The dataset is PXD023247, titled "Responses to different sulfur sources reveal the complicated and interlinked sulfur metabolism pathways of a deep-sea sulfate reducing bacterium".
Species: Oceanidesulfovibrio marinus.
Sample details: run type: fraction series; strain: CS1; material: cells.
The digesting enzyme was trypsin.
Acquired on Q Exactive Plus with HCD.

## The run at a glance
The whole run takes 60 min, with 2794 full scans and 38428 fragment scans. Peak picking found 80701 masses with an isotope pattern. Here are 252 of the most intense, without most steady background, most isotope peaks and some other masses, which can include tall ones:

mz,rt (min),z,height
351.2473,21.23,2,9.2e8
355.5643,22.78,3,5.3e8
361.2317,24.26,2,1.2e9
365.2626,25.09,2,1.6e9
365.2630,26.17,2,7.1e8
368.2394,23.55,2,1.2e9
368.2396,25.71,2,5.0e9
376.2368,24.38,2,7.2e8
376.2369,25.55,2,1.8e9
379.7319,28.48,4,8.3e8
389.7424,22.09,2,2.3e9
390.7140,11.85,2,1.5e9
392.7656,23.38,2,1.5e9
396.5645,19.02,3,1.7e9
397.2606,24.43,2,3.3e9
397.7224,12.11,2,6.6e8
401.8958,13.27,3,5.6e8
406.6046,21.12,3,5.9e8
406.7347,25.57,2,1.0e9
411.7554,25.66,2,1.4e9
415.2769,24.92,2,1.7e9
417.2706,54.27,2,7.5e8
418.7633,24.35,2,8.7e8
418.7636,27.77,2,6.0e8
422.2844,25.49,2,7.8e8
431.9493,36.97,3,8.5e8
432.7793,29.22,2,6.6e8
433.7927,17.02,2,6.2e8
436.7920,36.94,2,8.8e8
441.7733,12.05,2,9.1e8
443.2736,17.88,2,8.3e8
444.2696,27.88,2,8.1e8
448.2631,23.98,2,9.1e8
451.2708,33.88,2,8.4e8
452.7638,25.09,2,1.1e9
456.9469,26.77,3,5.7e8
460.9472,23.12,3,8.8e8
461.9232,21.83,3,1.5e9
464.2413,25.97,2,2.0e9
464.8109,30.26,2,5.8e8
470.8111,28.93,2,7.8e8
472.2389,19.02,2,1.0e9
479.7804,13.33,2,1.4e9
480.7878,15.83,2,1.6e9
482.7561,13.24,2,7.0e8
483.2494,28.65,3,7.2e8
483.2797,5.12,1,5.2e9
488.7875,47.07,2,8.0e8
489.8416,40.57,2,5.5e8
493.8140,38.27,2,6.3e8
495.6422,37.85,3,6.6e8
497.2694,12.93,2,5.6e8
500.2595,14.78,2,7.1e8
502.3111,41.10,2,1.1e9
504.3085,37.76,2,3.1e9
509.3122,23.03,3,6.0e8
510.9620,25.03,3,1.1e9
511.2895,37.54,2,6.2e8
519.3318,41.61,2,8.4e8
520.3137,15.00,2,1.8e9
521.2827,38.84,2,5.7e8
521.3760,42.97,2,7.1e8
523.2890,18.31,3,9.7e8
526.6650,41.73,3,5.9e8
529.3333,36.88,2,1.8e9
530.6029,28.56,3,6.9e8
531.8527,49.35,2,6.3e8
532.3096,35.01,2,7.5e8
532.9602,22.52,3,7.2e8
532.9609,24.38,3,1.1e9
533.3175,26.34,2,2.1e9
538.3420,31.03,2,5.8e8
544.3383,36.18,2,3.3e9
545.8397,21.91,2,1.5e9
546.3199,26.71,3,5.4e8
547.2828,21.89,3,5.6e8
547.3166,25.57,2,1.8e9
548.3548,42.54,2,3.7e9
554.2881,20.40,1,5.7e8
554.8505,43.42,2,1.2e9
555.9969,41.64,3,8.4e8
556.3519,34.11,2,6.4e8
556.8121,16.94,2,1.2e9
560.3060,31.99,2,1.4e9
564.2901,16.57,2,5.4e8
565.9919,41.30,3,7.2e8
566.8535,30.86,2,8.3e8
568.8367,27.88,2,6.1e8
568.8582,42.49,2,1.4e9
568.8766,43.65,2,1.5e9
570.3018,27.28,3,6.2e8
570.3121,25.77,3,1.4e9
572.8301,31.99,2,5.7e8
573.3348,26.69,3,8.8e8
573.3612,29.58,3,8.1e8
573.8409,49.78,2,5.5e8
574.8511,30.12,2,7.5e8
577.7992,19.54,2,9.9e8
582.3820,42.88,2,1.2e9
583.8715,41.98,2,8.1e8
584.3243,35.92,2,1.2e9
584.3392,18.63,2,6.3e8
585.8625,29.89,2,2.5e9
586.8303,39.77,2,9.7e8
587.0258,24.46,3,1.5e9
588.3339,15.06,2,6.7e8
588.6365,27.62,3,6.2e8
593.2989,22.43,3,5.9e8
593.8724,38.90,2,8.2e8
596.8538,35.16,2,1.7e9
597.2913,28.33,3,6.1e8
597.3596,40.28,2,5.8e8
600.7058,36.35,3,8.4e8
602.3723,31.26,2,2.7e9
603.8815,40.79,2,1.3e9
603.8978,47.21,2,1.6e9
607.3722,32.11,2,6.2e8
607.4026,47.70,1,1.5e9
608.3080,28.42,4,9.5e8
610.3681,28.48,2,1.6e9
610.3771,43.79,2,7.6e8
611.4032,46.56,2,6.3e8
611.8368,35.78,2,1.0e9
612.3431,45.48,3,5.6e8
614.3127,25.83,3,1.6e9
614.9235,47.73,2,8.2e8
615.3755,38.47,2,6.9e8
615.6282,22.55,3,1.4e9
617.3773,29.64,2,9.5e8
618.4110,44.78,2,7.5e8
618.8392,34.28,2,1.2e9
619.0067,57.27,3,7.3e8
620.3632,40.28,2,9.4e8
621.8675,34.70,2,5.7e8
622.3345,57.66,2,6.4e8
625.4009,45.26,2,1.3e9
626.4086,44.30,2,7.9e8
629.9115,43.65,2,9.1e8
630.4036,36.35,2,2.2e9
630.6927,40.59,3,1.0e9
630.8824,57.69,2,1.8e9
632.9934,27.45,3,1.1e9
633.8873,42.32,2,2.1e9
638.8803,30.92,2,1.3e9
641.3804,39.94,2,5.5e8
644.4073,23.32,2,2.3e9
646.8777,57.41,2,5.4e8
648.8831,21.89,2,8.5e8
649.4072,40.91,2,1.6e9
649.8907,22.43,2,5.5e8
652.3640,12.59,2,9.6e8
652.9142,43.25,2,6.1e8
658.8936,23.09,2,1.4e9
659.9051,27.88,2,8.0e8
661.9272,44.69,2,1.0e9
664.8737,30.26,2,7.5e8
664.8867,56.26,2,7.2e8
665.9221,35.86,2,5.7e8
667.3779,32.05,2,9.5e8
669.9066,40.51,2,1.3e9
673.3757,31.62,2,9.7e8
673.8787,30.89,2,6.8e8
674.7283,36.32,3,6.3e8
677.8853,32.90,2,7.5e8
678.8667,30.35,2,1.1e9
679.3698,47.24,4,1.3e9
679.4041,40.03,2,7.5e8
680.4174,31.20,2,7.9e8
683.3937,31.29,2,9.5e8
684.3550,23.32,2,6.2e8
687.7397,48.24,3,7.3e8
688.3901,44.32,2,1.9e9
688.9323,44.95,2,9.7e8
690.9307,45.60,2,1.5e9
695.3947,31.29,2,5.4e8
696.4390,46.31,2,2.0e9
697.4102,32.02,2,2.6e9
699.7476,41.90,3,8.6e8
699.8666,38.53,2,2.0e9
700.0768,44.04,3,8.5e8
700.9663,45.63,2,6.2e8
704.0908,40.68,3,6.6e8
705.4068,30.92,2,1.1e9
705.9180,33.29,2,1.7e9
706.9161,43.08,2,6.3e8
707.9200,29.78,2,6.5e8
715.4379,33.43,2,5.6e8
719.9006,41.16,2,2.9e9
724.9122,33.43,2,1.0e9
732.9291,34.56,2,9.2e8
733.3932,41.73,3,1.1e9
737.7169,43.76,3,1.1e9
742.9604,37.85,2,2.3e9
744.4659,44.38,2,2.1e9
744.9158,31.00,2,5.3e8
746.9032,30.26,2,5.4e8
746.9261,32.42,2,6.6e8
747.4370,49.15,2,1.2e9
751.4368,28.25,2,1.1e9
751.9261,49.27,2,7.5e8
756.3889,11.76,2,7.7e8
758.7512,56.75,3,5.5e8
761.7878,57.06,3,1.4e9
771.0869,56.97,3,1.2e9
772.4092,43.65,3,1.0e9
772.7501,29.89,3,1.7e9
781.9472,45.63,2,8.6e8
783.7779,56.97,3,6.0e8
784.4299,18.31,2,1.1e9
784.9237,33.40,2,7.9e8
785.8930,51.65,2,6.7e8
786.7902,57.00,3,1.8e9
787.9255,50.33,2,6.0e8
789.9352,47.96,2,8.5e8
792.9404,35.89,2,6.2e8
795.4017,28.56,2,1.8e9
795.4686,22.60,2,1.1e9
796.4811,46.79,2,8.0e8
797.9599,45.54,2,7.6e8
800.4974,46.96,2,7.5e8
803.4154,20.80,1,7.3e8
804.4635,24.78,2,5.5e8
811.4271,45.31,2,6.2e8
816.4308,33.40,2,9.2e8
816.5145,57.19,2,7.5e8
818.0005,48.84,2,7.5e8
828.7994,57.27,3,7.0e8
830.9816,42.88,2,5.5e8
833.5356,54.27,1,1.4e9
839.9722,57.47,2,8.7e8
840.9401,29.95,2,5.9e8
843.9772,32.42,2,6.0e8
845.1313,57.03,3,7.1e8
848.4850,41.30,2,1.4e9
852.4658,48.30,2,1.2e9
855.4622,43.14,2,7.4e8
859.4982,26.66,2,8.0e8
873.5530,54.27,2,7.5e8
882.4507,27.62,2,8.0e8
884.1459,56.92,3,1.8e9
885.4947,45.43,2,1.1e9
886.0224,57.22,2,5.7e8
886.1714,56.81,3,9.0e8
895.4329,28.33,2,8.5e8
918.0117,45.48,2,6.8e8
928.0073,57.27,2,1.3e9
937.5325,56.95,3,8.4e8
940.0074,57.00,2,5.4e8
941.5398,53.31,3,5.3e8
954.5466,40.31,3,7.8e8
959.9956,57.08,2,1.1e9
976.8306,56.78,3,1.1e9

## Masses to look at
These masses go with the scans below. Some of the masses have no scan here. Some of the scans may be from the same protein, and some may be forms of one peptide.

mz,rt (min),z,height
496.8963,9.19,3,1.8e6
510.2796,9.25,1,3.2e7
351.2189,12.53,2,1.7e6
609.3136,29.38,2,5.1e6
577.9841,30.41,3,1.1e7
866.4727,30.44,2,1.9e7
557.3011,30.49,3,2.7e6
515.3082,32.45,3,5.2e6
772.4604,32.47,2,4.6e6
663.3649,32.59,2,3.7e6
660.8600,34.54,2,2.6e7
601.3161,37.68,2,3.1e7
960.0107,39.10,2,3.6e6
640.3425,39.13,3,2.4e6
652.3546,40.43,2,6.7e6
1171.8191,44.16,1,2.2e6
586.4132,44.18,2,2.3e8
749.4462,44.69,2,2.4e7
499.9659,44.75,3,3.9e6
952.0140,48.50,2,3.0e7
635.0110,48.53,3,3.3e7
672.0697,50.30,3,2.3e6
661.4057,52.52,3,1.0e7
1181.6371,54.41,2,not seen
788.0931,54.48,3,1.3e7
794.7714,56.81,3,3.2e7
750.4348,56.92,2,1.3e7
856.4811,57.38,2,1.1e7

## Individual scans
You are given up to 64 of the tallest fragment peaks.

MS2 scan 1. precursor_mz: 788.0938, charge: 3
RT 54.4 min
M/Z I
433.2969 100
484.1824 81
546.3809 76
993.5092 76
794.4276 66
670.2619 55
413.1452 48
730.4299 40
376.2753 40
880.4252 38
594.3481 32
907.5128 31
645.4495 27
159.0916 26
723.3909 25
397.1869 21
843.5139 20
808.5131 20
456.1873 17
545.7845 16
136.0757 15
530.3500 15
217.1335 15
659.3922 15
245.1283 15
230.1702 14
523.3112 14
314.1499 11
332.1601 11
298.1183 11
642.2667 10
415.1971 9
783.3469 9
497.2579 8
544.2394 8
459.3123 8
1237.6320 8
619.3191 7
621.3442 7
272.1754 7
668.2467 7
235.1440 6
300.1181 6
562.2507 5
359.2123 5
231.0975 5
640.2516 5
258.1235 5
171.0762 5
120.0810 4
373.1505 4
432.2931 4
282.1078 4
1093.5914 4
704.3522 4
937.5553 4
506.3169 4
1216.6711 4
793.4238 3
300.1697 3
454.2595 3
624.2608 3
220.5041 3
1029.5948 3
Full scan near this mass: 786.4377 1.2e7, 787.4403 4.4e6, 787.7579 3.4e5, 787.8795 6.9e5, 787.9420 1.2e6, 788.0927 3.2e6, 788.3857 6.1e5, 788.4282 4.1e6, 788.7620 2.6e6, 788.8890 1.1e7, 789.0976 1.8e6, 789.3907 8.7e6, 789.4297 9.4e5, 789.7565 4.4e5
Putative IDs:
  (tmt)-YLDGSDLPFSTEYVIGK(tmt) (0.99)
Protein: Molybdate ABC transporter substrate-binding protein (modA, A0A6P1ZBT7)
Assignments:
| m/z | ion |
|---|---|
| 376.2753 | y1 |
| 433.2969 | y2 |
| 546.3809 | y3 |
| 645.4495 | y4 |
| 808.5131 | y5 |
| 937.5553 | y6 |
| 506.3169 | b2 |
| 621.3442 | b3 |
| 880.4252 | b6 |
| 993.5092 | b7 |
| 1237.6320 | b9 |
| 314.1499 | int PFS-H2O |
| 332.1601 | int PFS |
| 562.2507 | int PFSTE |
| 120.0810 | immonium F |
| 136.0757 | immonium Y |
| 230.1702 | cleaved tag |

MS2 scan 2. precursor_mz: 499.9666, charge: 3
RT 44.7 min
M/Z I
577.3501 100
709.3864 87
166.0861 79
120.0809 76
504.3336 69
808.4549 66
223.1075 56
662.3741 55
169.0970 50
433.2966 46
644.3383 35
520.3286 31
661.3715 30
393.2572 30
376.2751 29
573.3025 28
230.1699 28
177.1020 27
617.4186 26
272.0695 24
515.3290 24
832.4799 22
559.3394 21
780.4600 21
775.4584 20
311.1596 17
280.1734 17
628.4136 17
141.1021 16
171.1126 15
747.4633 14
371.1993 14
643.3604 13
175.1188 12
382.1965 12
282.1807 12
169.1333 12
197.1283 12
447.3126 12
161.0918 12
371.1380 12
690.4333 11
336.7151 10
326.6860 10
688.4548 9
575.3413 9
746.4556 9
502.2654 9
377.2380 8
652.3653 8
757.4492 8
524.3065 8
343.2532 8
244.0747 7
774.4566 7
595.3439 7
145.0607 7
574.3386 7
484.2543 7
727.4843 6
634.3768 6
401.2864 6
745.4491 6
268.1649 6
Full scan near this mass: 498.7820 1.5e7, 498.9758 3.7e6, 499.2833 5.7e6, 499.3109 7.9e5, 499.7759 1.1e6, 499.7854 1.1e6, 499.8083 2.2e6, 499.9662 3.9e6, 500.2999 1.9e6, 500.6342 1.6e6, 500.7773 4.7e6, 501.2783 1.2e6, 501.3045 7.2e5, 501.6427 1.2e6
Putative IDs:
  (tmt)-FFAGGVIGSGK(tmt) (0.99)
Protein: TIGR01777 family protein (E8L03_17015, A0ABX6NIP3)
Assignments:
| m/z | ion |
|---|---|
| 376.2751 | y1 |
| 433.2966 | y2 |
| 520.3286 | y3 |
| 577.3501 | y4 |
| 690.4333 | y5 |
| 377.2380 | b1 |
| 524.3065 | b2 |
| 595.3439 | b3 |
| 652.3653 | b4 |
| 709.3864 | b5 |
| 808.4549 | b6 |
| 559.3394 | y4-H2O |
| 280.1734 | y4-H2O 2+ |
| 336.7151 | y5-H2O 2+ |
| 780.4600 | a6 |
| 120.0809 | immonium F |
| 230.1699 | cleaved tag |

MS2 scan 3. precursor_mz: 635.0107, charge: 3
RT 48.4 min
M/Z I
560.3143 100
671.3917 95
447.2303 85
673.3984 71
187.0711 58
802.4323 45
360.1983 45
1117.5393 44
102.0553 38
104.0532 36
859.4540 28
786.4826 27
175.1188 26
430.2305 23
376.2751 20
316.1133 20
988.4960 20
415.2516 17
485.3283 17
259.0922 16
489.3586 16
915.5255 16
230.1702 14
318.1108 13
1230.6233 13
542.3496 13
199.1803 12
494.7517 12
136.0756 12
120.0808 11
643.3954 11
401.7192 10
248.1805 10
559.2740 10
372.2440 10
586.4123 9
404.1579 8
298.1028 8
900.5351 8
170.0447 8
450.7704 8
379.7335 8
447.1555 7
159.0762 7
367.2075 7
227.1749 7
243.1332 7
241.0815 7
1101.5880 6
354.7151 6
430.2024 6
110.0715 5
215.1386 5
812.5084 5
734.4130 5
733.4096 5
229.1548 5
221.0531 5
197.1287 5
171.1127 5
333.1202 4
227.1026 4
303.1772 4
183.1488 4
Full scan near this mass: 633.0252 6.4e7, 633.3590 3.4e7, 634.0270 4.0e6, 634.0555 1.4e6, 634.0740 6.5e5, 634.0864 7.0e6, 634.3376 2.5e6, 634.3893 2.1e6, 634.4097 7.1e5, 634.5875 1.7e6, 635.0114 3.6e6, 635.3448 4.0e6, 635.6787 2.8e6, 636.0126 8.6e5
Putative IDs:
  (tmt)-AALGEMGEELILSGQR (0.99)
Protein: TIGR01777 family protein (E8L03_17015, A0ABX6NIP3)
Assignments:
| m/z | ion |
|---|---|
| 175.1188 | y1 |
| 303.1772 | y2 |
| 360.1983 | y3 |
| 447.2303 | y4 |
| 560.3143 | y5 |
| 673.3984 | y6 |
| 786.4826 | y7 |
| 915.5255 | y8 |
| 1101.5880 | y10 |
| 372.2440 | b2 |
| 485.3283 | b3 |
| 542.3496 | b4 |
| 671.3917 | b5 |
| 802.4323 | b6 |
| 859.4540 | b7 |
| 988.4960 | b8 |
| 1117.5393 | b9 |
| 1230.6233 | b10 |
| 430.2024 | y4-NH3 |
| 643.3954 | a5 |
| 159.0762 | int GE-CO |
| 171.1127 | int LG |
| 187.0711 | int GE |
| 199.1803 | int LI-CO |
| 215.1386 | int EL-CO |
| 227.1749 | int LI |
| 241.0815 | int EE-H2O |
| 243.1332 | int EL |
| 259.0922 | int EE |
| 298.1028 | int GEE-H2O |
| 316.1133 | int GEE |
| 318.1108 | int GEM |
| 447.1555 | int EMGE |
| 102.0553 | immonium E |
| 104.0532 | immonium M |
| 230.1702 | cleaved tag |

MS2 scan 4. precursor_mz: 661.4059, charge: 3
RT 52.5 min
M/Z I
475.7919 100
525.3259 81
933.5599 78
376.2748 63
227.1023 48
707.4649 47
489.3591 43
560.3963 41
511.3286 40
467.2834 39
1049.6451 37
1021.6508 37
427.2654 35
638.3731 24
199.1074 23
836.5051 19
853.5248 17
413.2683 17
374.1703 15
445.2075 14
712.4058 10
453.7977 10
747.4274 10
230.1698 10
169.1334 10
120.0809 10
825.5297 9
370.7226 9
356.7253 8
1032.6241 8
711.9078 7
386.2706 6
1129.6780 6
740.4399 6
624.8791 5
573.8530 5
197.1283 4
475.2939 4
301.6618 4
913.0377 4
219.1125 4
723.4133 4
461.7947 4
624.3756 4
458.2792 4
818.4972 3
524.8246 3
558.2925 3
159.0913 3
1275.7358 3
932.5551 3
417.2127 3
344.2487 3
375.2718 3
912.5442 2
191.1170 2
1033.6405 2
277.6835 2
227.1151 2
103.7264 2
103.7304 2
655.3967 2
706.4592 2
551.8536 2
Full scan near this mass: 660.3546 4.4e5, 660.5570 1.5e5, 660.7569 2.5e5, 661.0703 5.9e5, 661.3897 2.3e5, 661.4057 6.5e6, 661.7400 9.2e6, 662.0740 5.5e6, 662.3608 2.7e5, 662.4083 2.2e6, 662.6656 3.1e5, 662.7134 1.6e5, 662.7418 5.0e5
Putative IDs:
  (tmt)-RPAWLPVPEFAIK(tmt) (0.99)
Protein: TIGR01777 family protein (E8L03_17015, A0ABX6NIP3)
Assignments:
| m/z | ion |
|---|---|
| 376.2748 | y1 |
| 489.3591 | y2 |
| 560.3963 | y3 |
| 707.4649 | y4 |
| 836.5051 | y5 |
| 933.5599 | y6 |
| 467.2834 | y6 2+ |
| 1032.6241 | y7 |
| 1129.6780 | y8 |
| 386.2706 | b1 |
| 277.6835 | b3 2+ |
| 740.4399 | b4 |
| 370.7226 | b4 2+ |
| 853.5248 | b5 |
| 427.2654 | b5 2+ |
| 475.7919 | b6 2+ |
| 1049.6451 | b7 |
| 525.3259 | b7 2+ |
| 573.8530 | b8 2+ |
| 1275.7358 | b9 |
| 638.3731 | b9 2+ |
| 711.9078 | b10 2+ |
| 747.4274 | b11 2+ |
| 818.4972 | y5-H2O |
| 458.2792 | y6-H2O 2+ |
| 723.4133 | b4-NH3 |
| 825.5297 | a5 |
| 1021.6508 | a7 |
| 655.3967 | p-H2O 3+ |
| 169.1334 | int PV-CO |
| 191.1170 | int FA-CO |
| 197.1283 | int PV |
| 199.1074 | int PE-CO |
| 219.1125 | int FA |
| 227.1023 | int PE |
| 374.1703 | int PEF |
| 445.2075 | int PEFA |
| 558.2925 | int PEFAI |
| 120.0809 | immonium F |
| 159.0913 | immonium W |
| 230.1698 | cleaved tag |
| 712.4058 | b10 2+ iso1 |

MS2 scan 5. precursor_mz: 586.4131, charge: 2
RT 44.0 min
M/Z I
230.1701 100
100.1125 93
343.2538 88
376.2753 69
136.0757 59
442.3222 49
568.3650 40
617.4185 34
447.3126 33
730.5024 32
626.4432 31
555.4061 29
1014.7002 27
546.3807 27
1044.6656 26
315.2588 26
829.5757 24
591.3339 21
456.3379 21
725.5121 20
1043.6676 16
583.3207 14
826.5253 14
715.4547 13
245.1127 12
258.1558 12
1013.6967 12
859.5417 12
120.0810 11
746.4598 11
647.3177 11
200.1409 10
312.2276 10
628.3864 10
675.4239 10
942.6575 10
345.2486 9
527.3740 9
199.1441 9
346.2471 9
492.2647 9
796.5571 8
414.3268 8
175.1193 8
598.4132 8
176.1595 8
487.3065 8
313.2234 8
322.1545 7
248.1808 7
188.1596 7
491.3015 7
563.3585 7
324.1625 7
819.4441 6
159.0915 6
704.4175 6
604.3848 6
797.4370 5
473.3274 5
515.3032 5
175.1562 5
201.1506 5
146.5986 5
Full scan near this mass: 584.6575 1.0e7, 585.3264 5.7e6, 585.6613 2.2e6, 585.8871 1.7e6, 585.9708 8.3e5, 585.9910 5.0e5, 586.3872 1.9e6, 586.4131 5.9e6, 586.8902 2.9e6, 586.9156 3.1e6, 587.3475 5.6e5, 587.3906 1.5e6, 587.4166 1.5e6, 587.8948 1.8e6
Putative IDs:
  (tmt)-LVLAVAK(tmt) (0.99)
Protein: Molybdate ABC transporter substrate-binding protein (modA, A0A6P1ZBT7)
Assignments:
| m/z | ion |
|---|---|
| 376.2753 | y1 |
| 447.3126 | y2 |
| 546.3807 | y3 |
| 617.4185 | y4 |
| 730.5024 | y5 |
| 829.5757 | y6 |
| 343.2538 | b1 |
| 442.3222 | b2 |
| 555.4061 | b3 |
| 626.4432 | b4 |
| 725.5121 | b5 |
| 315.2588 | a1 |
| 414.3268 | a2 |
| 230.1701 | cleaved tag |

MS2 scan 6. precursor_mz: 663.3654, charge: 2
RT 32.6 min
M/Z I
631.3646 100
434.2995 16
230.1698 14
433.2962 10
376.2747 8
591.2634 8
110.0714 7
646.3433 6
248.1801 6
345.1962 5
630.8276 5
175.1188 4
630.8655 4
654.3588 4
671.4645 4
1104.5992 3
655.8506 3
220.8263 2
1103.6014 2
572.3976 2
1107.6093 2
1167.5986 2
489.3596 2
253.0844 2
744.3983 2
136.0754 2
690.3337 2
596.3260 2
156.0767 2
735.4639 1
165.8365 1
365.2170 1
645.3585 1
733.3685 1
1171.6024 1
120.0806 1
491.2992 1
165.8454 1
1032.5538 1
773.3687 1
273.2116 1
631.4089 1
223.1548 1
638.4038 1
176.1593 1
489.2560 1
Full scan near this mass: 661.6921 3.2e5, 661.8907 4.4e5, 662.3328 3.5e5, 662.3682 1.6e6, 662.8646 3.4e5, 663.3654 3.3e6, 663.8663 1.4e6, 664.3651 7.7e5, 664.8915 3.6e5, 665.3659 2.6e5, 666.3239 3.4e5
Putative IDs:
  (tmt)-DMDVM(ox)LK(tmt) (0.90)
Protein: Glycosyltransferase family 2 protein (DQK91_07770, A0A6P1ZHG8)
Assignments:
| m/z | ion |
|---|---|
| 376.2747 | y1 |
| 489.3596 | y2 |
| 735.4639 | y4 |
| 345.1962 | b1 |
| 591.2634 | b3 |
| 690.3337 | b4 |
| 572.3976 | y3-CH4SO |
| 671.4645 | y4-CH4SO |
| 773.3687 | b5-CH4SO |
| 631.3646 | p-CH4SO 2+ |
| 654.3588 | p-H2O 2+ |
| 230.1698 | cleaved tag |

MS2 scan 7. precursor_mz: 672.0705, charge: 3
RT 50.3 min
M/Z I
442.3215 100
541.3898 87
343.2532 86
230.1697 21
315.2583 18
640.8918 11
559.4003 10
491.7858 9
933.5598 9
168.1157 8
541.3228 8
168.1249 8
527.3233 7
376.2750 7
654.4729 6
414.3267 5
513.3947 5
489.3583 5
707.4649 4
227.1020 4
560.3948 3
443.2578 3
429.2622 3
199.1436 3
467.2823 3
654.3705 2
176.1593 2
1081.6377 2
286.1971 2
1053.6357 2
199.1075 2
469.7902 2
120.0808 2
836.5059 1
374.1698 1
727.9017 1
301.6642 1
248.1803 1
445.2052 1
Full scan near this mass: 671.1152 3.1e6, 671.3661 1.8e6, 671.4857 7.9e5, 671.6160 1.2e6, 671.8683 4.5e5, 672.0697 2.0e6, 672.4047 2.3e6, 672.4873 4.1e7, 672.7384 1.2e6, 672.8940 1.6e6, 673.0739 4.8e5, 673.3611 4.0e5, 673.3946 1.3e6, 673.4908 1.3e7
Putative IDs:
  (tmt)-RPAW(diox)LPVPEFAIK(tmt) (0.35)
Protein: TIGR01777 family protein (E8L03_17015, A0ABX6NIP3), if the peptide is right
Assignments:
| m/z | ion |
|---|---|
| 376.2750 | y1 |
| 489.3583 | y2 |
| 560.3948 | y3 |
| 707.4649 | y4 |
| 836.5059 | y5 |
| 933.5598 | y6 |
| 467.2823 | y6 2+ |
| 443.2578 | b5 2+ |
| 491.7858 | b6 2+ |
| 1081.6377 | b7 |
| 541.3228 | b7 2+ |
| 654.3705 | b9 2+ |
| 727.9017 | b10 2+ |
| 1053.6357 | a7 |
| 120.0808 | immonium F |
| 230.1697 | cleaved tag |

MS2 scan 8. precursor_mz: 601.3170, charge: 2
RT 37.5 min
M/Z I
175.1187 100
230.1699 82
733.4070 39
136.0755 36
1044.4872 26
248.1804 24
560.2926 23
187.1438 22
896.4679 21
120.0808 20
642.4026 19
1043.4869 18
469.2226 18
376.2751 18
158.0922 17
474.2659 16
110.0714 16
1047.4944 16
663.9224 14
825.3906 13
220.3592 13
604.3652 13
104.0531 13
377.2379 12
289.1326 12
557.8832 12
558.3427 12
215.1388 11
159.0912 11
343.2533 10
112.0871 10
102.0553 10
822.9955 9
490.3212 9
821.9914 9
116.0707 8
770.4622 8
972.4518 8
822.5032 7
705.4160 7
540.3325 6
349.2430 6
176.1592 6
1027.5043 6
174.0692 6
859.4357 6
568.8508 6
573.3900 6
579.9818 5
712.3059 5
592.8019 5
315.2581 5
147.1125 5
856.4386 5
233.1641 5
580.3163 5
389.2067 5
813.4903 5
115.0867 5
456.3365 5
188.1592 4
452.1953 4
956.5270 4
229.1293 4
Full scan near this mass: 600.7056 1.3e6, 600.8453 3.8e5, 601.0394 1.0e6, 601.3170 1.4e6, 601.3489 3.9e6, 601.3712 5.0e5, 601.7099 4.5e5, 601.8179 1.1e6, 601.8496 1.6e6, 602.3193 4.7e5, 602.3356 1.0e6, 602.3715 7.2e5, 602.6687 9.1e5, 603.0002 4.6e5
Putative IDs:
  (tmt)-FLNEYMR (0.99)
Protein: Glycosyltransferase family 2 protein (DQK91_07770, A0A6P1ZHG8)
Assignments:
| m/z | ion |
|---|---|
| 175.1187 | y1 |
| 469.2226 | y3 |
| 712.3059 | y5 |
| 825.3906 | y6 |
| 377.2379 | b1 |
| 490.3212 | b2 |
| 604.3652 | b3 |
| 733.4070 | b4 |
| 896.4679 | b5 |
| 1027.5043 | b6 |
| 158.0922 | y1-NH3 |
| 289.1326 | y2-NH3 |
| 452.1953 | y3-NH3 |
| 349.2430 | a1 |
| 705.4160 | a4 |
| 592.8019 | p-NH3 2+ |
| 102.0553 | immonium E |
| 104.0531 | immonium M |
| 112.0871 | immonium R-NH3 |
| 120.0808 | immonium F |
| 136.0755 | immonium Y |
| 230.1699 | cleaved tag |

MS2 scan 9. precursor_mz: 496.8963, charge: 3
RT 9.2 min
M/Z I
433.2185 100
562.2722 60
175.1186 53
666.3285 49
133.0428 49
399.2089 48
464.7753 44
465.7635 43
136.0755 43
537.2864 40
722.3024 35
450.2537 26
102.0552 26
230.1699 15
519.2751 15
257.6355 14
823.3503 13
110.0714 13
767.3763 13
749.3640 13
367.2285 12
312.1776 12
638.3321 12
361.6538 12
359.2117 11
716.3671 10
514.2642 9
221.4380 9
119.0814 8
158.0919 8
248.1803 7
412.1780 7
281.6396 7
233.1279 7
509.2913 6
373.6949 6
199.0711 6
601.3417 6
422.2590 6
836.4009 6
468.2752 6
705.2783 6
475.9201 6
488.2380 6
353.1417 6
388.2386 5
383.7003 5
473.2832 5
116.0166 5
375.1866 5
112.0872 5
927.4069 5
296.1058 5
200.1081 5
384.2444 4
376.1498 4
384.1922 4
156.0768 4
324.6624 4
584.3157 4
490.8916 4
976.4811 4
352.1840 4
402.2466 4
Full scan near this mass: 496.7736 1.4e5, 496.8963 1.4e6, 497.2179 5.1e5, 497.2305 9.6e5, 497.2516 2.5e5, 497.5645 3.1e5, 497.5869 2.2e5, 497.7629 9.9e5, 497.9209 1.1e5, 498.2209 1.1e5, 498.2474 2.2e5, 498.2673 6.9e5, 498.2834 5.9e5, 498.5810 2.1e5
Putative IDs:
  (tmt)-GYSETC(cam)YSHR (0.99)
Protein: Glycosyltransferase family 2 protein (DQK91_07770, A0A6P1ZHG8)
Assignments:
| m/z | ion |
|---|---|
| 175.1186 | y1 |
| 312.1776 | y2 |
| 399.2089 | y3 |
| 200.1081 | y3 2+ |
| 562.2722 | y4 |
| 281.6396 | y4 2+ |
| 722.3024 | y5 |
| 361.6538 | y5 2+ |
| 823.3503 | y6 |
| 412.1780 | y6 2+ |
| 450.2537 | b2 |
| 537.2864 | b3 |
| 666.3285 | b4 |
| 767.3763 | b5 |
| 927.4069 | b6 |
| 158.0919 | y1-NH3 |
| 705.2783 | y5-NH3 |
| 353.1417 | y5-NH3 2+ |
| 519.2751 | b3-H2O |
| 749.3640 | b5-H2O |
| 422.2590 | a2 |
| 509.2913 | a3 |
| 638.3321 | a4 |
| 490.8916 | p-H2O 3+ |
| 102.0552 | immonium E |
| 110.0714 | immonium H |
| 112.0872 | immonium R-NH3 |
| 133.0428 | immonium C(cam) |
| 136.0755 | immonium Y |
| 230.1699 | cleaved tag |

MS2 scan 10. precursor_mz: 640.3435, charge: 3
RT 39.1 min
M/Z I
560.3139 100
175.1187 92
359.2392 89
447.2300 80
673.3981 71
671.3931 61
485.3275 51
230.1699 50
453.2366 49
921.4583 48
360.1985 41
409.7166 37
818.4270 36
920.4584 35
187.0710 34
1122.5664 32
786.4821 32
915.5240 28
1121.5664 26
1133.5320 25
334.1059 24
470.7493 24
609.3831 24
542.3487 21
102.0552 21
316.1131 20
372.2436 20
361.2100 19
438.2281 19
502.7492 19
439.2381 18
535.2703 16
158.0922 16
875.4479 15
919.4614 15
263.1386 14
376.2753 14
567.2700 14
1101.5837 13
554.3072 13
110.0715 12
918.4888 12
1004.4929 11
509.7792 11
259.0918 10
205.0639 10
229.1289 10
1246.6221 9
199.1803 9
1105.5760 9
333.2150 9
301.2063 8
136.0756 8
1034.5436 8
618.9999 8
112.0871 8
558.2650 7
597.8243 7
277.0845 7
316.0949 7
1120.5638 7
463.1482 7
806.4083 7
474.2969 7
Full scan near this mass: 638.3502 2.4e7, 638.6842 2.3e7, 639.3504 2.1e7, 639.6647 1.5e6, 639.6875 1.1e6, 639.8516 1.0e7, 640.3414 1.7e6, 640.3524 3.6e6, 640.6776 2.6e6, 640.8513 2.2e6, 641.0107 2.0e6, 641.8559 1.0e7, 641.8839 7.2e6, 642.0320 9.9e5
Against scan 3, this peptide measures about 16.00 Da heavier. Recurring here: scan 3's y1, y3, y4, y5, y6, y7, y8 and y10. Moved by the same mass: that scan's b6 to 818.4270, b7 to 875.4479, b8 to 1004.4929, b9 to 1133.5320, b10 to 1246.6221.
Putative IDs:
  (tmt)-AALGEM(ox)GEELILSGQR (0.99)
Protein: TIGR01777 family protein (E8L03_17015, A0ABX6NIP3)
Assignments:
| m/z | ion |
|---|---|
| 175.1187 | y1 |
| 360.1985 | y3 |
| 447.2300 | y4 |
| 560.3139 | y5 |
| 673.3981 | y6 |
| 786.4821 | y7 |
| 915.5240 | y8 |
| 1101.5837 | y10 |
| 301.2063 | b1 |
| 372.2436 | b2 |
| 485.3275 | b3 |
| 542.3487 | b4 |
| 671.3931 | b5 |
| 818.4270 | b6 |
| 875.4479 | b7 |
| 1004.4929 | b8 |
| 1133.5320 | b9 |
| 1246.6221 | b10 |
| 158.0922 | y1-NH3 |
| 187.0710 | int GE |
| 205.0639 | int M(ox)G |
| 259.0918 | int EE |
| 277.0845 | int EM(ox) |
| 316.0949 | int GEM(ox)-H2O |
| 316.1131 | int GEE |
| 334.1059 | int GEM(ox) |
| 463.1482 | int EM(ox)GE |
| 102.0552 | immonium E |
| 112.0871 | immonium R-NH3 |
| 230.1699 | cleaved tag |

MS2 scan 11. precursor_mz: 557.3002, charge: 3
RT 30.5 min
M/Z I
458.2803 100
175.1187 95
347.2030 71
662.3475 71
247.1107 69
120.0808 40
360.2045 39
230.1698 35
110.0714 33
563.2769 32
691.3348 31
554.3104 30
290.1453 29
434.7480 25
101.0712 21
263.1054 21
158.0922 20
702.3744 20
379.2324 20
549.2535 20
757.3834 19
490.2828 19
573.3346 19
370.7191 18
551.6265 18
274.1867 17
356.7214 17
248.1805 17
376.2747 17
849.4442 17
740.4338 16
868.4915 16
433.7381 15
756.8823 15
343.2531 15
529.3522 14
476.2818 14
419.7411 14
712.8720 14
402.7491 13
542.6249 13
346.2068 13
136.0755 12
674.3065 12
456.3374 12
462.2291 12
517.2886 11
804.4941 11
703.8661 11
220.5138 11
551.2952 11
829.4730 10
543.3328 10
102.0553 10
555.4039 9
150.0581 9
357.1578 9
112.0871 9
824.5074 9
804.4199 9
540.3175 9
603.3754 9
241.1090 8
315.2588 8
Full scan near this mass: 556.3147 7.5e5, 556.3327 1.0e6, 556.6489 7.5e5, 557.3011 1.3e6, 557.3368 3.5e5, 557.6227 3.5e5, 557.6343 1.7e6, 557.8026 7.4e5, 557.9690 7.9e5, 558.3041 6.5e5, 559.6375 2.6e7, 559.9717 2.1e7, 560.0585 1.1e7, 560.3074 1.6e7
Putative IDs:
  (tmt)-RFGEFLQTDTAR (0.99)
Protein: Molybdate ABC transporter substrate-binding protein (modA, A0A6P1ZBT7)
Assignments:
| m/z | ion |
|---|---|
| 175.1187 | y1 |
| 347.2030 | y3 |
| 462.2291 | y4 |
| 563.2769 | y5 |
| 691.3348 | y6 |
| 804.4199 | y7 |
| 360.2045 | b4 2+ |
| 433.7381 | b5 2+ |
| 490.2828 | b6 2+ |
| 554.3104 | b7 2+ |
| 662.3475 | b9 2+ |
| 712.8720 | b10 2+ |
| 158.0922 | y1-NH3 |
| 674.3065 | y6-NH3 |
| 573.3346 | b3-NH3 |
| 702.3744 | b4-NH3 |
| 849.4442 | b5-NH3 |
| 703.8661 | b10-H2O 2+ |
| 551.2952 | p-H2O 3+ |
| 551.6265 | p-NH3 3+ |
| 101.0712 | immonium Q |
| 102.0553 | immonium E |
| 112.0871 | immonium R-NH3 |
| 120.0808 | immonium F |
| 230.1698 | cleaved tag |

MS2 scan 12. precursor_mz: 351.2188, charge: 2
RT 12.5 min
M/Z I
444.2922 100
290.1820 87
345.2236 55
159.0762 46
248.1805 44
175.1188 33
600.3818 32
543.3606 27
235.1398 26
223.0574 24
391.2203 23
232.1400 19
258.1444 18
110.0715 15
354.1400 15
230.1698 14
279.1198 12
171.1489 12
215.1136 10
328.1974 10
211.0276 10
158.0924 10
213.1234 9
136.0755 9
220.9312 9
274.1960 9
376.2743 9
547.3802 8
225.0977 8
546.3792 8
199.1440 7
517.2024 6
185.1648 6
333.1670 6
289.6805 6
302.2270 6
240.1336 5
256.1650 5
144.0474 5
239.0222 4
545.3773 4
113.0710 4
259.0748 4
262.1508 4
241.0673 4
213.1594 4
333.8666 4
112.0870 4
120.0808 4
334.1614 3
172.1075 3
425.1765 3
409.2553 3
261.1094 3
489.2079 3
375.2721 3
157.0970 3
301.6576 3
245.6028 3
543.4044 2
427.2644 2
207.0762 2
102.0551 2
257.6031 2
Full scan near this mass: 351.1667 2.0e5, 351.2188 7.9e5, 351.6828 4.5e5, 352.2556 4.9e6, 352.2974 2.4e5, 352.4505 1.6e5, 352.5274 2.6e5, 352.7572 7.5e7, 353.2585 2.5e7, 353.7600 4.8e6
Putative IDs:
  TGVVLGR (0.99)
Protein: TIGR01777 family protein (E8L03_17015, A0ABX6NIP3)
Assignments:
| m/z | ion |
|---|---|
| 175.1188 | y1 |
| 232.1400 | y2 |
| 345.2236 | y3 |
| 444.2922 | y4 |
| 543.3606 | y5 |
| 600.3818 | y6 |
| 159.0762 | b2 |
| 258.1444 | b3 |
| 158.0924 | y1-NH3 |
| 215.1136 | y2-NH3 |
| 328.1974 | y3-NH3 |
| 427.2644 | y4-NH3 |
| 240.1336 | b3-H2O |
| 157.0970 | int GV |
| 171.1489 | int VV-CO |
| 185.1648 | int VL-CO |
| 199.1440 | int VV |
| 213.1594 | int VL |
| 256.1650 | int GVV |
| 112.0870 | immonium R-NH3 |

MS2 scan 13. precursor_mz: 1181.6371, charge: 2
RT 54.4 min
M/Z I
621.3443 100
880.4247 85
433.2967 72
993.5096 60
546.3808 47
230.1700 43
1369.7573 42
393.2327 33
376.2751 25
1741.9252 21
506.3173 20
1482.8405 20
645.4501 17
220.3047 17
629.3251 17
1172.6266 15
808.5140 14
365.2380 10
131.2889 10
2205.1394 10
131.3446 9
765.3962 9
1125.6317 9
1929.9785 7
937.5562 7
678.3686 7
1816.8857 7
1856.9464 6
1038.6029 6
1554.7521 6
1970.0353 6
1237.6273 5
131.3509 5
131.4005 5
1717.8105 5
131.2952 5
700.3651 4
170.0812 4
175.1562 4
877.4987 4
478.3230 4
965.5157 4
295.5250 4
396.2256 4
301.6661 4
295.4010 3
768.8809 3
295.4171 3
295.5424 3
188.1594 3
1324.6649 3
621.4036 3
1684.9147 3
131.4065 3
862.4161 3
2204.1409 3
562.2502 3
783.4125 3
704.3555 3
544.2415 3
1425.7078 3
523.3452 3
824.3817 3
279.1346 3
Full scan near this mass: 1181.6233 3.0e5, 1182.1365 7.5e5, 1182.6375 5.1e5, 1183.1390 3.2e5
Same neutral mass as scan 1, at another charge and at about the same time. Shared peaks include scan 1's b7, b9, y1, y2, y3, y4, y5 and y6.
Putative IDs:
  (tmt)-YLDGSDLPFSTEYVIGK(tmt) (0.99)
Protein: Molybdate ABC transporter substrate-binding protein (modA, A0A6P1ZBT7)
Assignments:
| m/z | ion |
|---|---|
| 376.2751 | y1 |
| 433.2967 | y2 |
| 546.3808 | y3 |
| 645.4501 | y4 |
| 808.5140 | y5 |
| 937.5562 | y6 |
| 1038.6029 | y7 |
| 1125.6317 | y8 |
| 1369.7573 | y10 |
| 1482.8405 | y11 |
| 1741.9252 | y14 |
| 1856.9464 | y15 |
| 1970.0353 | y16 |
| 393.2327 | b1 |
| 506.3173 | b2 |
| 621.3443 | b3 |
| 678.3686 | b4 |
| 765.3962 | b5 |
| 880.4247 | b6 |
| 993.5096 | b7 |
| 1237.6273 | b9 |
| 1324.6649 | b10 |
| 1425.7078 | b11 |
| 1554.7521 | b12 |
| 1717.8105 | b13 |
| 1816.8857 | b14 |
| 1929.9785 | b15 |
| 862.4161 | b6-H2O |
| 365.2380 | a1 |
| 478.3230 | a2 |
| 965.5157 | a7 |
| 1172.6266 | p-H2O 2+ |
| 562.2502 | int PFSTE |
| 230.1700 | cleaved tag |

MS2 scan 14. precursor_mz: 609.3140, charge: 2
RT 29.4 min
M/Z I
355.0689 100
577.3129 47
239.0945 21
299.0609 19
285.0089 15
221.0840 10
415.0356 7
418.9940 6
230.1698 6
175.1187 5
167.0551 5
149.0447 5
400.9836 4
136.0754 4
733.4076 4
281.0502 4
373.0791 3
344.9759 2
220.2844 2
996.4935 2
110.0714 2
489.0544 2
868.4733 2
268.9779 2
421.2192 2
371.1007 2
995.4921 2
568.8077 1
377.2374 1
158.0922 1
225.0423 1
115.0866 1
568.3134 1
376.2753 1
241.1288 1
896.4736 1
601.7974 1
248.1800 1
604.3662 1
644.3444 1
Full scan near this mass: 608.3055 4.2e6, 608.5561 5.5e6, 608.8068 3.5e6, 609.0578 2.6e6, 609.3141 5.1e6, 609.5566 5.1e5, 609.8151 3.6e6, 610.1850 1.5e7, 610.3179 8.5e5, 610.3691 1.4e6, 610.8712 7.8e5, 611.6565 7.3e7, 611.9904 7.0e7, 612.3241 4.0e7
Against scan 8, the neutral mass is about 15.99 Da heavier. The peaks in common include that scan's b1, b3, b4, b5 and y1.
Putative IDs:
  (tmt)-FLNEYM(ox)R (0.90)
Protein: Glycosyltransferase family 2 protein (DQK91_07770, A0A6P1ZHG8)
Assignments:
| m/z | ion |
|---|---|
| 175.1187 | y1 |
| 377.2374 | b1 |
| 604.3662 | b3 |
| 733.4076 | b4 |
| 896.4736 | b5 |
| 158.0922 | y1-NH3 |
| 421.2192 | y3-CH4SO |
| 868.4733 | a5 |
| 577.3129 | p-CH4SO 2+ |
| 136.0754 | immonium Y |
| 230.1698 | cleaved tag |

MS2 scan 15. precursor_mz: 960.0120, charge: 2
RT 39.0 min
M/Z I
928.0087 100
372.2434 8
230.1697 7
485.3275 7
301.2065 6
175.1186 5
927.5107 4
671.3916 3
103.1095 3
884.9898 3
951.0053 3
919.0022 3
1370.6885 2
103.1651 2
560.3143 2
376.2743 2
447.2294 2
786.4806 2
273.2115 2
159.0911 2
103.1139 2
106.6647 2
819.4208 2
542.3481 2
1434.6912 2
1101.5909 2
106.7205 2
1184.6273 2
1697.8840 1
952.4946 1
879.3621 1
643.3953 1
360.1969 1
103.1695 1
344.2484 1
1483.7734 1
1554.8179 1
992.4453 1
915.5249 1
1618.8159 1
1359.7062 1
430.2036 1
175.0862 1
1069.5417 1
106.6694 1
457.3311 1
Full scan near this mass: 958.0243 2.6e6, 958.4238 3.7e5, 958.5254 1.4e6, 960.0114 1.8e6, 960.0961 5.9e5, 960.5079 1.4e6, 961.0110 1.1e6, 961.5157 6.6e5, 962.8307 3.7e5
Same neutral mass as scan 10, in a different charge state and at about the same time. Recurring here: scan 10's b5, y1, y3, y4, y5, y7, y8 and y10.
Putative IDs:
  (tmt)-AALGEM(ox)GEELILSGQR (0.99)
Protein: TIGR01777 family protein (E8L03_17015, A0ABX6NIP3)
Assignments:
| m/z | ion |
|---|---|
| 175.1186 | y1 |
| 360.1969 | y3 |
| 447.2294 | y4 |
| 560.3143 | y5 |
| 786.4806 | y7 |
| 915.5249 | y8 |
| 1101.5909 | y10 |
| 1434.6912 | y13 |
| 1618.8159 | y15 |
| 301.2065 | b1 |
| 372.2434 | b2 |
| 485.3275 | b3 |
| 542.3481 | b4 |
| 671.3916 | b5 |
| 1359.7062 | b11 |
| 430.2036 | y4-NH3 |
| 1184.6273 | y11-CH4SO |
| 1370.6885 | y13-CH4SO |
| 1483.7734 | y14-CH4SO |
| 1554.8179 | y15-CH4SO |
| 273.2115 | a1 |
| 344.2484 | a2 |
| 457.3311 | a3 |
| 643.3953 | a5 |
| 928.0087 | p-CH4SO 2+ |
| 951.0053 | p-H2O 2+ |
| 230.1697 | cleaved tag |

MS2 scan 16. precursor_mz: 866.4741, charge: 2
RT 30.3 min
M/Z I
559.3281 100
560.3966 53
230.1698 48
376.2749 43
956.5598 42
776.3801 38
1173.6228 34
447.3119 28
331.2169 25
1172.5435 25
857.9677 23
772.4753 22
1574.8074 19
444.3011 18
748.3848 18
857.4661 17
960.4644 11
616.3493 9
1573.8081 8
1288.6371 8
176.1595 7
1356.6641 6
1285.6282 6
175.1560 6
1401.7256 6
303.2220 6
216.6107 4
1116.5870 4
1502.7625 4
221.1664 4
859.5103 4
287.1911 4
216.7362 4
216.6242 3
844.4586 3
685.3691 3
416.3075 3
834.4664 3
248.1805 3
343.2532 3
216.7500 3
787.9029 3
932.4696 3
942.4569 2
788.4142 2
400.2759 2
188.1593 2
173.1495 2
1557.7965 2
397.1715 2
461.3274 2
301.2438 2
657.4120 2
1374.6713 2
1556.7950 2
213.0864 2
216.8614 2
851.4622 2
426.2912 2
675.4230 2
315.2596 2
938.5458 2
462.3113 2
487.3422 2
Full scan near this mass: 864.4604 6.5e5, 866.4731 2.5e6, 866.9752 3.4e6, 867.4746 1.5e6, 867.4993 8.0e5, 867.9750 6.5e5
Putative IDs:
  (tmt)-TLN(deam)GC(cam)PSPDIAK(tmt) (0.99)
Protein: Molybdate ABC transporter substrate-binding protein (modA, A0A6P1ZBT7)
Assignments:
| m/z | ion |
|---|---|
| 376.2749 | y1 |
| 447.3119 | y2 |
| 560.3966 | y3 |
| 675.4230 | y4 |
| 772.4753 | y5 |
| 859.5103 | y6 |
| 956.5598 | y7 |
| 1116.5870 | y8 |
| 1288.6371 | y10 |
| 1401.7256 | y11 |
| 331.2169 | b1 |
| 444.3011 | b2 |
| 559.3281 | b3 |
| 616.3493 | b4 |
| 776.3801 | b5 |
| 960.4644 | b7 |
| 1172.5435 | b9 |
| 1285.6282 | b10 |
| 1356.6641 | b11 |
| 657.4120 | y4-H2O |
| 938.5458 | y7-H2O |
| 426.2912 | b2-H2O |
| 942.4569 | b7-H2O |
| 303.2220 | a1 |
| 416.3075 | a2 |
| 748.3848 | a5 |
| 932.4696 | a7 |
| 857.4661 | p-H2O 2+ |
| 213.0864 | int PD |
| 397.1715 | int PSPD |
| 230.1698 | cleaved tag |
| 857.9677 | p-H2O 2+ iso1 |

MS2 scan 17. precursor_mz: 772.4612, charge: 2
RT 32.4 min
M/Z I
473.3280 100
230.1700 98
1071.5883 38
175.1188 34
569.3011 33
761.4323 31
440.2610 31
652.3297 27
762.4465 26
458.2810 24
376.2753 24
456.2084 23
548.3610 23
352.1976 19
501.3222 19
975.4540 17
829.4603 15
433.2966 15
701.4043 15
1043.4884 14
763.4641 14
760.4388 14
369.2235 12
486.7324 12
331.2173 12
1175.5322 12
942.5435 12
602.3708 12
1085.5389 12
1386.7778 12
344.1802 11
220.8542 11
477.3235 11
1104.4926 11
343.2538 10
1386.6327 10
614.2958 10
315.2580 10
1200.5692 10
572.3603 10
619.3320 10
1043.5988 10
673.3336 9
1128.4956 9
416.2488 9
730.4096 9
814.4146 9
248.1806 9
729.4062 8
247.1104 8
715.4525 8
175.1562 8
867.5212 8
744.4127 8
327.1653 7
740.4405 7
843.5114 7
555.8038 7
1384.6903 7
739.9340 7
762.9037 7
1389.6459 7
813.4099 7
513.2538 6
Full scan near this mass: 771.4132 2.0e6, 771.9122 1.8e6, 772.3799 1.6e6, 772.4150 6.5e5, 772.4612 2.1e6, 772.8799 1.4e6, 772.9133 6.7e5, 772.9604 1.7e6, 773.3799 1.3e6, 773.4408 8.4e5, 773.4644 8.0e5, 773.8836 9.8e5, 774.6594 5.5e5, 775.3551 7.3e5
Putative IDs:
  (tmt)-TGLAEQLEPK(tmt) (0.99)
Protein: Molybdate ABC transporter substrate-binding protein (modA, A0A6P1ZBT7)
Assignments:
| m/z | ion |
|---|---|
| 376.2753 | y1 |
| 473.3280 | y2 |
| 602.3708 | y3 |
| 715.4525 | y4 |
| 843.5114 | y5 |
| 1043.5988 | y7 |
| 331.2173 | b1 |
| 501.3222 | b3 |
| 572.3603 | b4 |
| 701.4043 | b5 |
| 829.4603 | b6 |
| 942.5435 | b7 |
| 1071.5883 | b8 |
| 230.1700 | cleaved tag |

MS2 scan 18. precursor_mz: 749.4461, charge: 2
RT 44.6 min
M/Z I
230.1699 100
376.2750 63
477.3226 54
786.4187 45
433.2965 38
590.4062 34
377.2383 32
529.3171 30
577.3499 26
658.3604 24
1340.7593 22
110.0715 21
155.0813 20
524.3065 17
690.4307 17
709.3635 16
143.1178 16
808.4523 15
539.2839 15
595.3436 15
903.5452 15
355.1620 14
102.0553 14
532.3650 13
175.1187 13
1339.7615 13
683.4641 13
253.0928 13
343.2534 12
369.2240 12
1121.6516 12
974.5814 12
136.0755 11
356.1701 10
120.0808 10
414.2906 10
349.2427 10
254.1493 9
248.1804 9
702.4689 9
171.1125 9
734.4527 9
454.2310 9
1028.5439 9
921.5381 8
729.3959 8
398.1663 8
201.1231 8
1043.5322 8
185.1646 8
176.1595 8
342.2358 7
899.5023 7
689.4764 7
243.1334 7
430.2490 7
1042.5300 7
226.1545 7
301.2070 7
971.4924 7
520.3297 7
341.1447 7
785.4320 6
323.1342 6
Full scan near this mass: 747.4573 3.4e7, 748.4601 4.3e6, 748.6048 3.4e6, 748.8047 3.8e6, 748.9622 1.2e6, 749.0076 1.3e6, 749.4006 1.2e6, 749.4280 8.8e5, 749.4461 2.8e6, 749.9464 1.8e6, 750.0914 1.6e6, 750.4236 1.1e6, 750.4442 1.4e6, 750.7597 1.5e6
Same neutral mass as scan 2, in a different charge state and at about the same time. The peaks in common include scan 2's b2, b3, b6, y1, y2, y3, y4 and y5.
Putative IDs:
  (tmt)-FFAGGVIGSGK(tmt) (0.99)
Protein: TIGR01777 family protein (E8L03_17015, A0ABX6NIP3)
Assignments:
| m/z | ion |
|---|---|
| 376.2750 | y1 |
| 433.2965 | y2 |
| 520.3297 | y3 |
| 577.3499 | y4 |
| 690.4307 | y5 |
| 903.5452 | y8 |
| 974.5814 | y9 |
| 1121.6516 | y10 |
| 377.2383 | b1 |
| 524.3065 | b2 |
| 595.3436 | b3 |
| 808.4523 | b6 |
| 921.5381 | b7 |
| 349.2427 | a1 |
| 120.0808 | immonium F |
| 230.1699 | cleaved tag |

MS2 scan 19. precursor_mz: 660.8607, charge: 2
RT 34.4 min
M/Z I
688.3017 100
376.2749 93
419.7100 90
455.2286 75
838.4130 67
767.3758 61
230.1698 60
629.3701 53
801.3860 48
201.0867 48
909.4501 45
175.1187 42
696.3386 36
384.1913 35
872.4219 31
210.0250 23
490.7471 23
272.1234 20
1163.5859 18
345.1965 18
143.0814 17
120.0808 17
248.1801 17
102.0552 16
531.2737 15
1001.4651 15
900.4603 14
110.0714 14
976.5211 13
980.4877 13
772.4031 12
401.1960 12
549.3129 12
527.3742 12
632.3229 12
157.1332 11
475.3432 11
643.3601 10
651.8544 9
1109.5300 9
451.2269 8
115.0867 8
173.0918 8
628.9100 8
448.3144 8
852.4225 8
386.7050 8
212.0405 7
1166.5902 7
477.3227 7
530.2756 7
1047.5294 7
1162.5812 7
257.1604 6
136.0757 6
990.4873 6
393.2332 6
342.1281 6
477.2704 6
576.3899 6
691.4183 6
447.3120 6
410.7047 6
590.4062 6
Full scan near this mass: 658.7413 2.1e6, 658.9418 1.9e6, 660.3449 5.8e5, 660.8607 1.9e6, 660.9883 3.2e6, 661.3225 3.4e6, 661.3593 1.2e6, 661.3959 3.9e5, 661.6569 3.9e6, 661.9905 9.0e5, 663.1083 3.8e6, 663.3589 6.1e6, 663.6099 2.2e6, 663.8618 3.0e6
Putative IDs:
  (tmt)-DGGALEQFVR (0.90)
Protein: TIGR01777 family protein (E8L03_17015, A0ABX6NIP3)
Assignments:
| m/z | ion |
|---|---|
| 175.1187 | y1 |
| 549.3129 | y4 |
| 976.5211 | y9 |
| 345.1965 | b1 |
| 530.2756 | b4 |
| 643.3601 | b5 |
| 772.4031 | b6 |
| 900.4603 | b7 |
| 1047.5294 | b8 |
| 257.1604 | y2-NH3 |
| 651.8544 | p-H2O 2+ |
| 102.0552 | immonium E |
| 120.0808 | immonium F |
| 230.1698 | cleaved tag |

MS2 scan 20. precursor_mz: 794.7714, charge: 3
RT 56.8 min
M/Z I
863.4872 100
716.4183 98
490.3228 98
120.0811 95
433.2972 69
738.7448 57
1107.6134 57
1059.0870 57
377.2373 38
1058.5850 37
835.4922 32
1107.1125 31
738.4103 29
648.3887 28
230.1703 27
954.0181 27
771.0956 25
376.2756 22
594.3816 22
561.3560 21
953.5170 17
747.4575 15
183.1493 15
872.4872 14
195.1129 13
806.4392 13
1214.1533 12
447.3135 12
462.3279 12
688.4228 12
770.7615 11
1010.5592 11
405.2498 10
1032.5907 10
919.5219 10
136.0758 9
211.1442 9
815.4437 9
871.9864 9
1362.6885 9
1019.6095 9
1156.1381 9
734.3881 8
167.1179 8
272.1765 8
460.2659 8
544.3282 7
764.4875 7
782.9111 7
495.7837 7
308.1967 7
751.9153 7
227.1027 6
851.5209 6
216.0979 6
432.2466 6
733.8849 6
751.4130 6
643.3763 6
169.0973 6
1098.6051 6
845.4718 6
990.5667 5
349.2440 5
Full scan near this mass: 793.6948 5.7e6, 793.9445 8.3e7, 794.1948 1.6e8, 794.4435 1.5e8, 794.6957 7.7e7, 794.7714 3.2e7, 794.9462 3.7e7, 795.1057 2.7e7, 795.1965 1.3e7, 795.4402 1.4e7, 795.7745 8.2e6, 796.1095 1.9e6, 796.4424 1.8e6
Putative IDs:
  (tmt)-WINYLAADDAPASGIFAK(tmt) via the M+1 peak (0.99)
Protein: Glycosyltransferase family 2 protein (DQK91_07770, A0A6P1ZHG8)
Assignments:
| m/z | ion |
|---|---|
| 376.2756 | y1 |
| 447.3135 | y2 |
| 594.3816 | y3 |
| 764.4875 | y5 |
| 851.5209 | y6 |
| 1019.6095 | y8 |
| 643.3763 | b3 |
| 806.4392 | b4 |
| 919.5219 | b5 |
| 990.5667 | b6 |
| 1362.6885 | b10 |
| 747.4575 | y5-NH3 |
| 120.0811 | immonium F |
| 136.0758 | immonium Y |
| 230.1703 | cleaved tag |

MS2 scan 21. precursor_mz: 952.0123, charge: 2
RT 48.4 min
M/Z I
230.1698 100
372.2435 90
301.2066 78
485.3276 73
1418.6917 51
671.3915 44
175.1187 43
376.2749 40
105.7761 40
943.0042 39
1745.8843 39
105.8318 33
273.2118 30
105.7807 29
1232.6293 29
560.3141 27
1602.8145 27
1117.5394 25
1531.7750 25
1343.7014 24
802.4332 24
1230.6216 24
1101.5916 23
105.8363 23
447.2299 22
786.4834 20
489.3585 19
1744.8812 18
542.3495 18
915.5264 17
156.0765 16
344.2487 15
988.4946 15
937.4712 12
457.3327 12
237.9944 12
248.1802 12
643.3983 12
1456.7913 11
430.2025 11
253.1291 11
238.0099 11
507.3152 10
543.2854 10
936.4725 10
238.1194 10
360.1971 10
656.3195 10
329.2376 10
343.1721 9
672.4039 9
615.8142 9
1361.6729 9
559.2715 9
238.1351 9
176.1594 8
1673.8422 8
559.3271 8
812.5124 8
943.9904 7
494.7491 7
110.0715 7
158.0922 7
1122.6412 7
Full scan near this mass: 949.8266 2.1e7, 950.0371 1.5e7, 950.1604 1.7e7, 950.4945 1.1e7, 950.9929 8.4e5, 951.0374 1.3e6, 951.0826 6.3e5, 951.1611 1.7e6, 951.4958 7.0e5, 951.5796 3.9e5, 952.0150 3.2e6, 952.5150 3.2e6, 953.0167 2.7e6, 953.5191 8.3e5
The same neutral mass as scan 3, in a different charge state and at about the same time. The peaks in common include that scan's b10, y1, y3, y4, y5, y7, y8 and y10.
Putative IDs:
  (tmt)-AALGEMGEELILSGQR (0.99)
Protein: TIGR01777 family protein (E8L03_17015, A0ABX6NIP3)
Assignments:
| m/z | ion |
|---|---|
| 175.1187 | y1 |
| 360.1971 | y3 |
| 447.2299 | y4 |
| 560.3141 | y5 |
| 786.4834 | y7 |
| 915.5264 | y8 |
| 1101.5916 | y10 |
| 1232.6293 | y11 |
| 1361.6729 | y12 |
| 1418.6917 | y13 |
| 1531.7750 | y14 |
| 1602.8145 | y15 |
| 301.2066 | b1 |
| 372.2435 | b2 |
| 485.3276 | b3 |
| 542.3495 | b4 |
| 671.3915 | b5 |
| 802.4332 | b6 |
| 988.4946 | b8 |
| 1117.5394 | b9 |
| 1230.6216 | b10 |
| 1343.7014 | b11 |
| 1456.7913 | b12 |
| 158.0922 | y1-NH3 |
| 343.1721 | y3-NH3 |
| 430.2025 | y4-NH3 |
| 543.2854 | y5-NH3 |
| 273.2118 | a1 |
| 344.2487 | a2 |
| 457.3327 | a3 |
| 643.3983 | a5 |
| 943.0042 | p-H2O 2+ |
| 230.1698 | cleaved tag |

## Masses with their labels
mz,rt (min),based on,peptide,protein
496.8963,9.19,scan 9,(tmt)-GYSETC(cam)YSHR,Glycosyltransferase family 2 protein (A0A6P1ZHG8)
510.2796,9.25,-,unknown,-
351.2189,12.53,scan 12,TGVVLGR,TIGR01777 family protein (A0ABX6NIP3)
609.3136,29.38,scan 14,(tmt)-FLNEYM(ox)R,Glycosyltransferase family 2 protein (A0A6P1ZHG8)
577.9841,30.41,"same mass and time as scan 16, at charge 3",(tmt)-TLN(deam)GC(cam)PSPDIAK(tmt),modA
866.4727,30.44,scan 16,(tmt)-TLN(deam)GC(cam)PSPDIAK(tmt),modA
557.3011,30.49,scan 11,(tmt)-RFGEFLQTDTAR,modA
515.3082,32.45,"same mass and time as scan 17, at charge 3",(tmt)-TGLAEQLEPK(tmt),modA
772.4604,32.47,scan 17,(tmt)-TGLAEQLEPK(tmt),modA
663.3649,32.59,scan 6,(tmt)-DMDVM(ox)LK(tmt),Glycosyltransferase family 2 protein (A0A6P1ZHG8)
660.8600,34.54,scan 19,(tmt)-DGGALEQFVR,TIGR01777 family protein (A0ABX6NIP3)
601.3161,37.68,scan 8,(tmt)-FLNEYMR,Glycosyltransferase family 2 protein (A0A6P1ZHG8)
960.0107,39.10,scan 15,(tmt)-AALGEM(ox)GEELILSGQR,TIGR01777 family protein (A0ABX6NIP3)
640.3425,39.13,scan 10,(tmt)-AALGEM(ox)GEELILSGQR,TIGR01777 family protein (A0ABX6NIP3)
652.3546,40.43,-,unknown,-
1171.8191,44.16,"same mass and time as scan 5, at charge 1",(tmt)-LVLAVAK(tmt),modA
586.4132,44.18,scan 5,(tmt)-LVLAVAK(tmt),modA
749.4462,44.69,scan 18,(tmt)-FFAGGVIGSGK(tmt),TIGR01777 family protein (A0ABX6NIP3)
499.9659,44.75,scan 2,(tmt)-FFAGGVIGSGK(tmt),TIGR01777 family protein (A0ABX6NIP3)
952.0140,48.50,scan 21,(tmt)-AALGEMGEELILSGQR,TIGR01777 family protein (A0ABX6NIP3)
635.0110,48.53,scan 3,(tmt)-AALGEMGEELILSGQR,TIGR01777 family protein (A0ABX6NIP3)
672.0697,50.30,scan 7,(tmt)-RPAW(diox)LPVPEFAIK(tmt) (only a guess),"TIGR01777 family protein (A0ABX6NIP3), if the peptide is right"
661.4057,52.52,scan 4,(tmt)-RPAWLPVPEFAIK(tmt),TIGR01777 family protein (A0ABX6NIP3)
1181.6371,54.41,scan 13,(tmt)-YLDGSDLPFSTEYVIGK(tmt),modA
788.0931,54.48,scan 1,(tmt)-YLDGSDLPFSTEYVIGK(tmt),modA
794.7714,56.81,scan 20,(tmt)-WINYLAADDAPASGIFAK(tmt) via the M+1 peak,Glycosyltransferase family 2 protein (A0A6P1ZHG8)
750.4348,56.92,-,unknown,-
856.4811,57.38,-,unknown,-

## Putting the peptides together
- Scans 1, 5, 11, 13, 16 and 17: 5 peptides of Molybdate ABC transporter substrate-binding protein (modA, A0A6P1ZBT7). These scans cover residues 83-99, 102-108, 159-168 and 224-247 of its 255 residues.
- Scans 2, 3, 4, 10, 12, 15, 18, 19 and 21: 5 peptides of TIGR01777 family protein (E8L03_17015, A0ABX6NIP3). These scans cover residues 177-193, 197-207 and 258-286 of its 313 residues. Scan 7 may belong here too.
- Scans 6, 8, 9, 14 and 20: 4 peptides of Glycosyltransferase family 2 protein (DQK91_07770, A0A6P1ZHG8). These scans cover residues 91-108, 155-161, 219-228 and 232-238 of its 275 residues.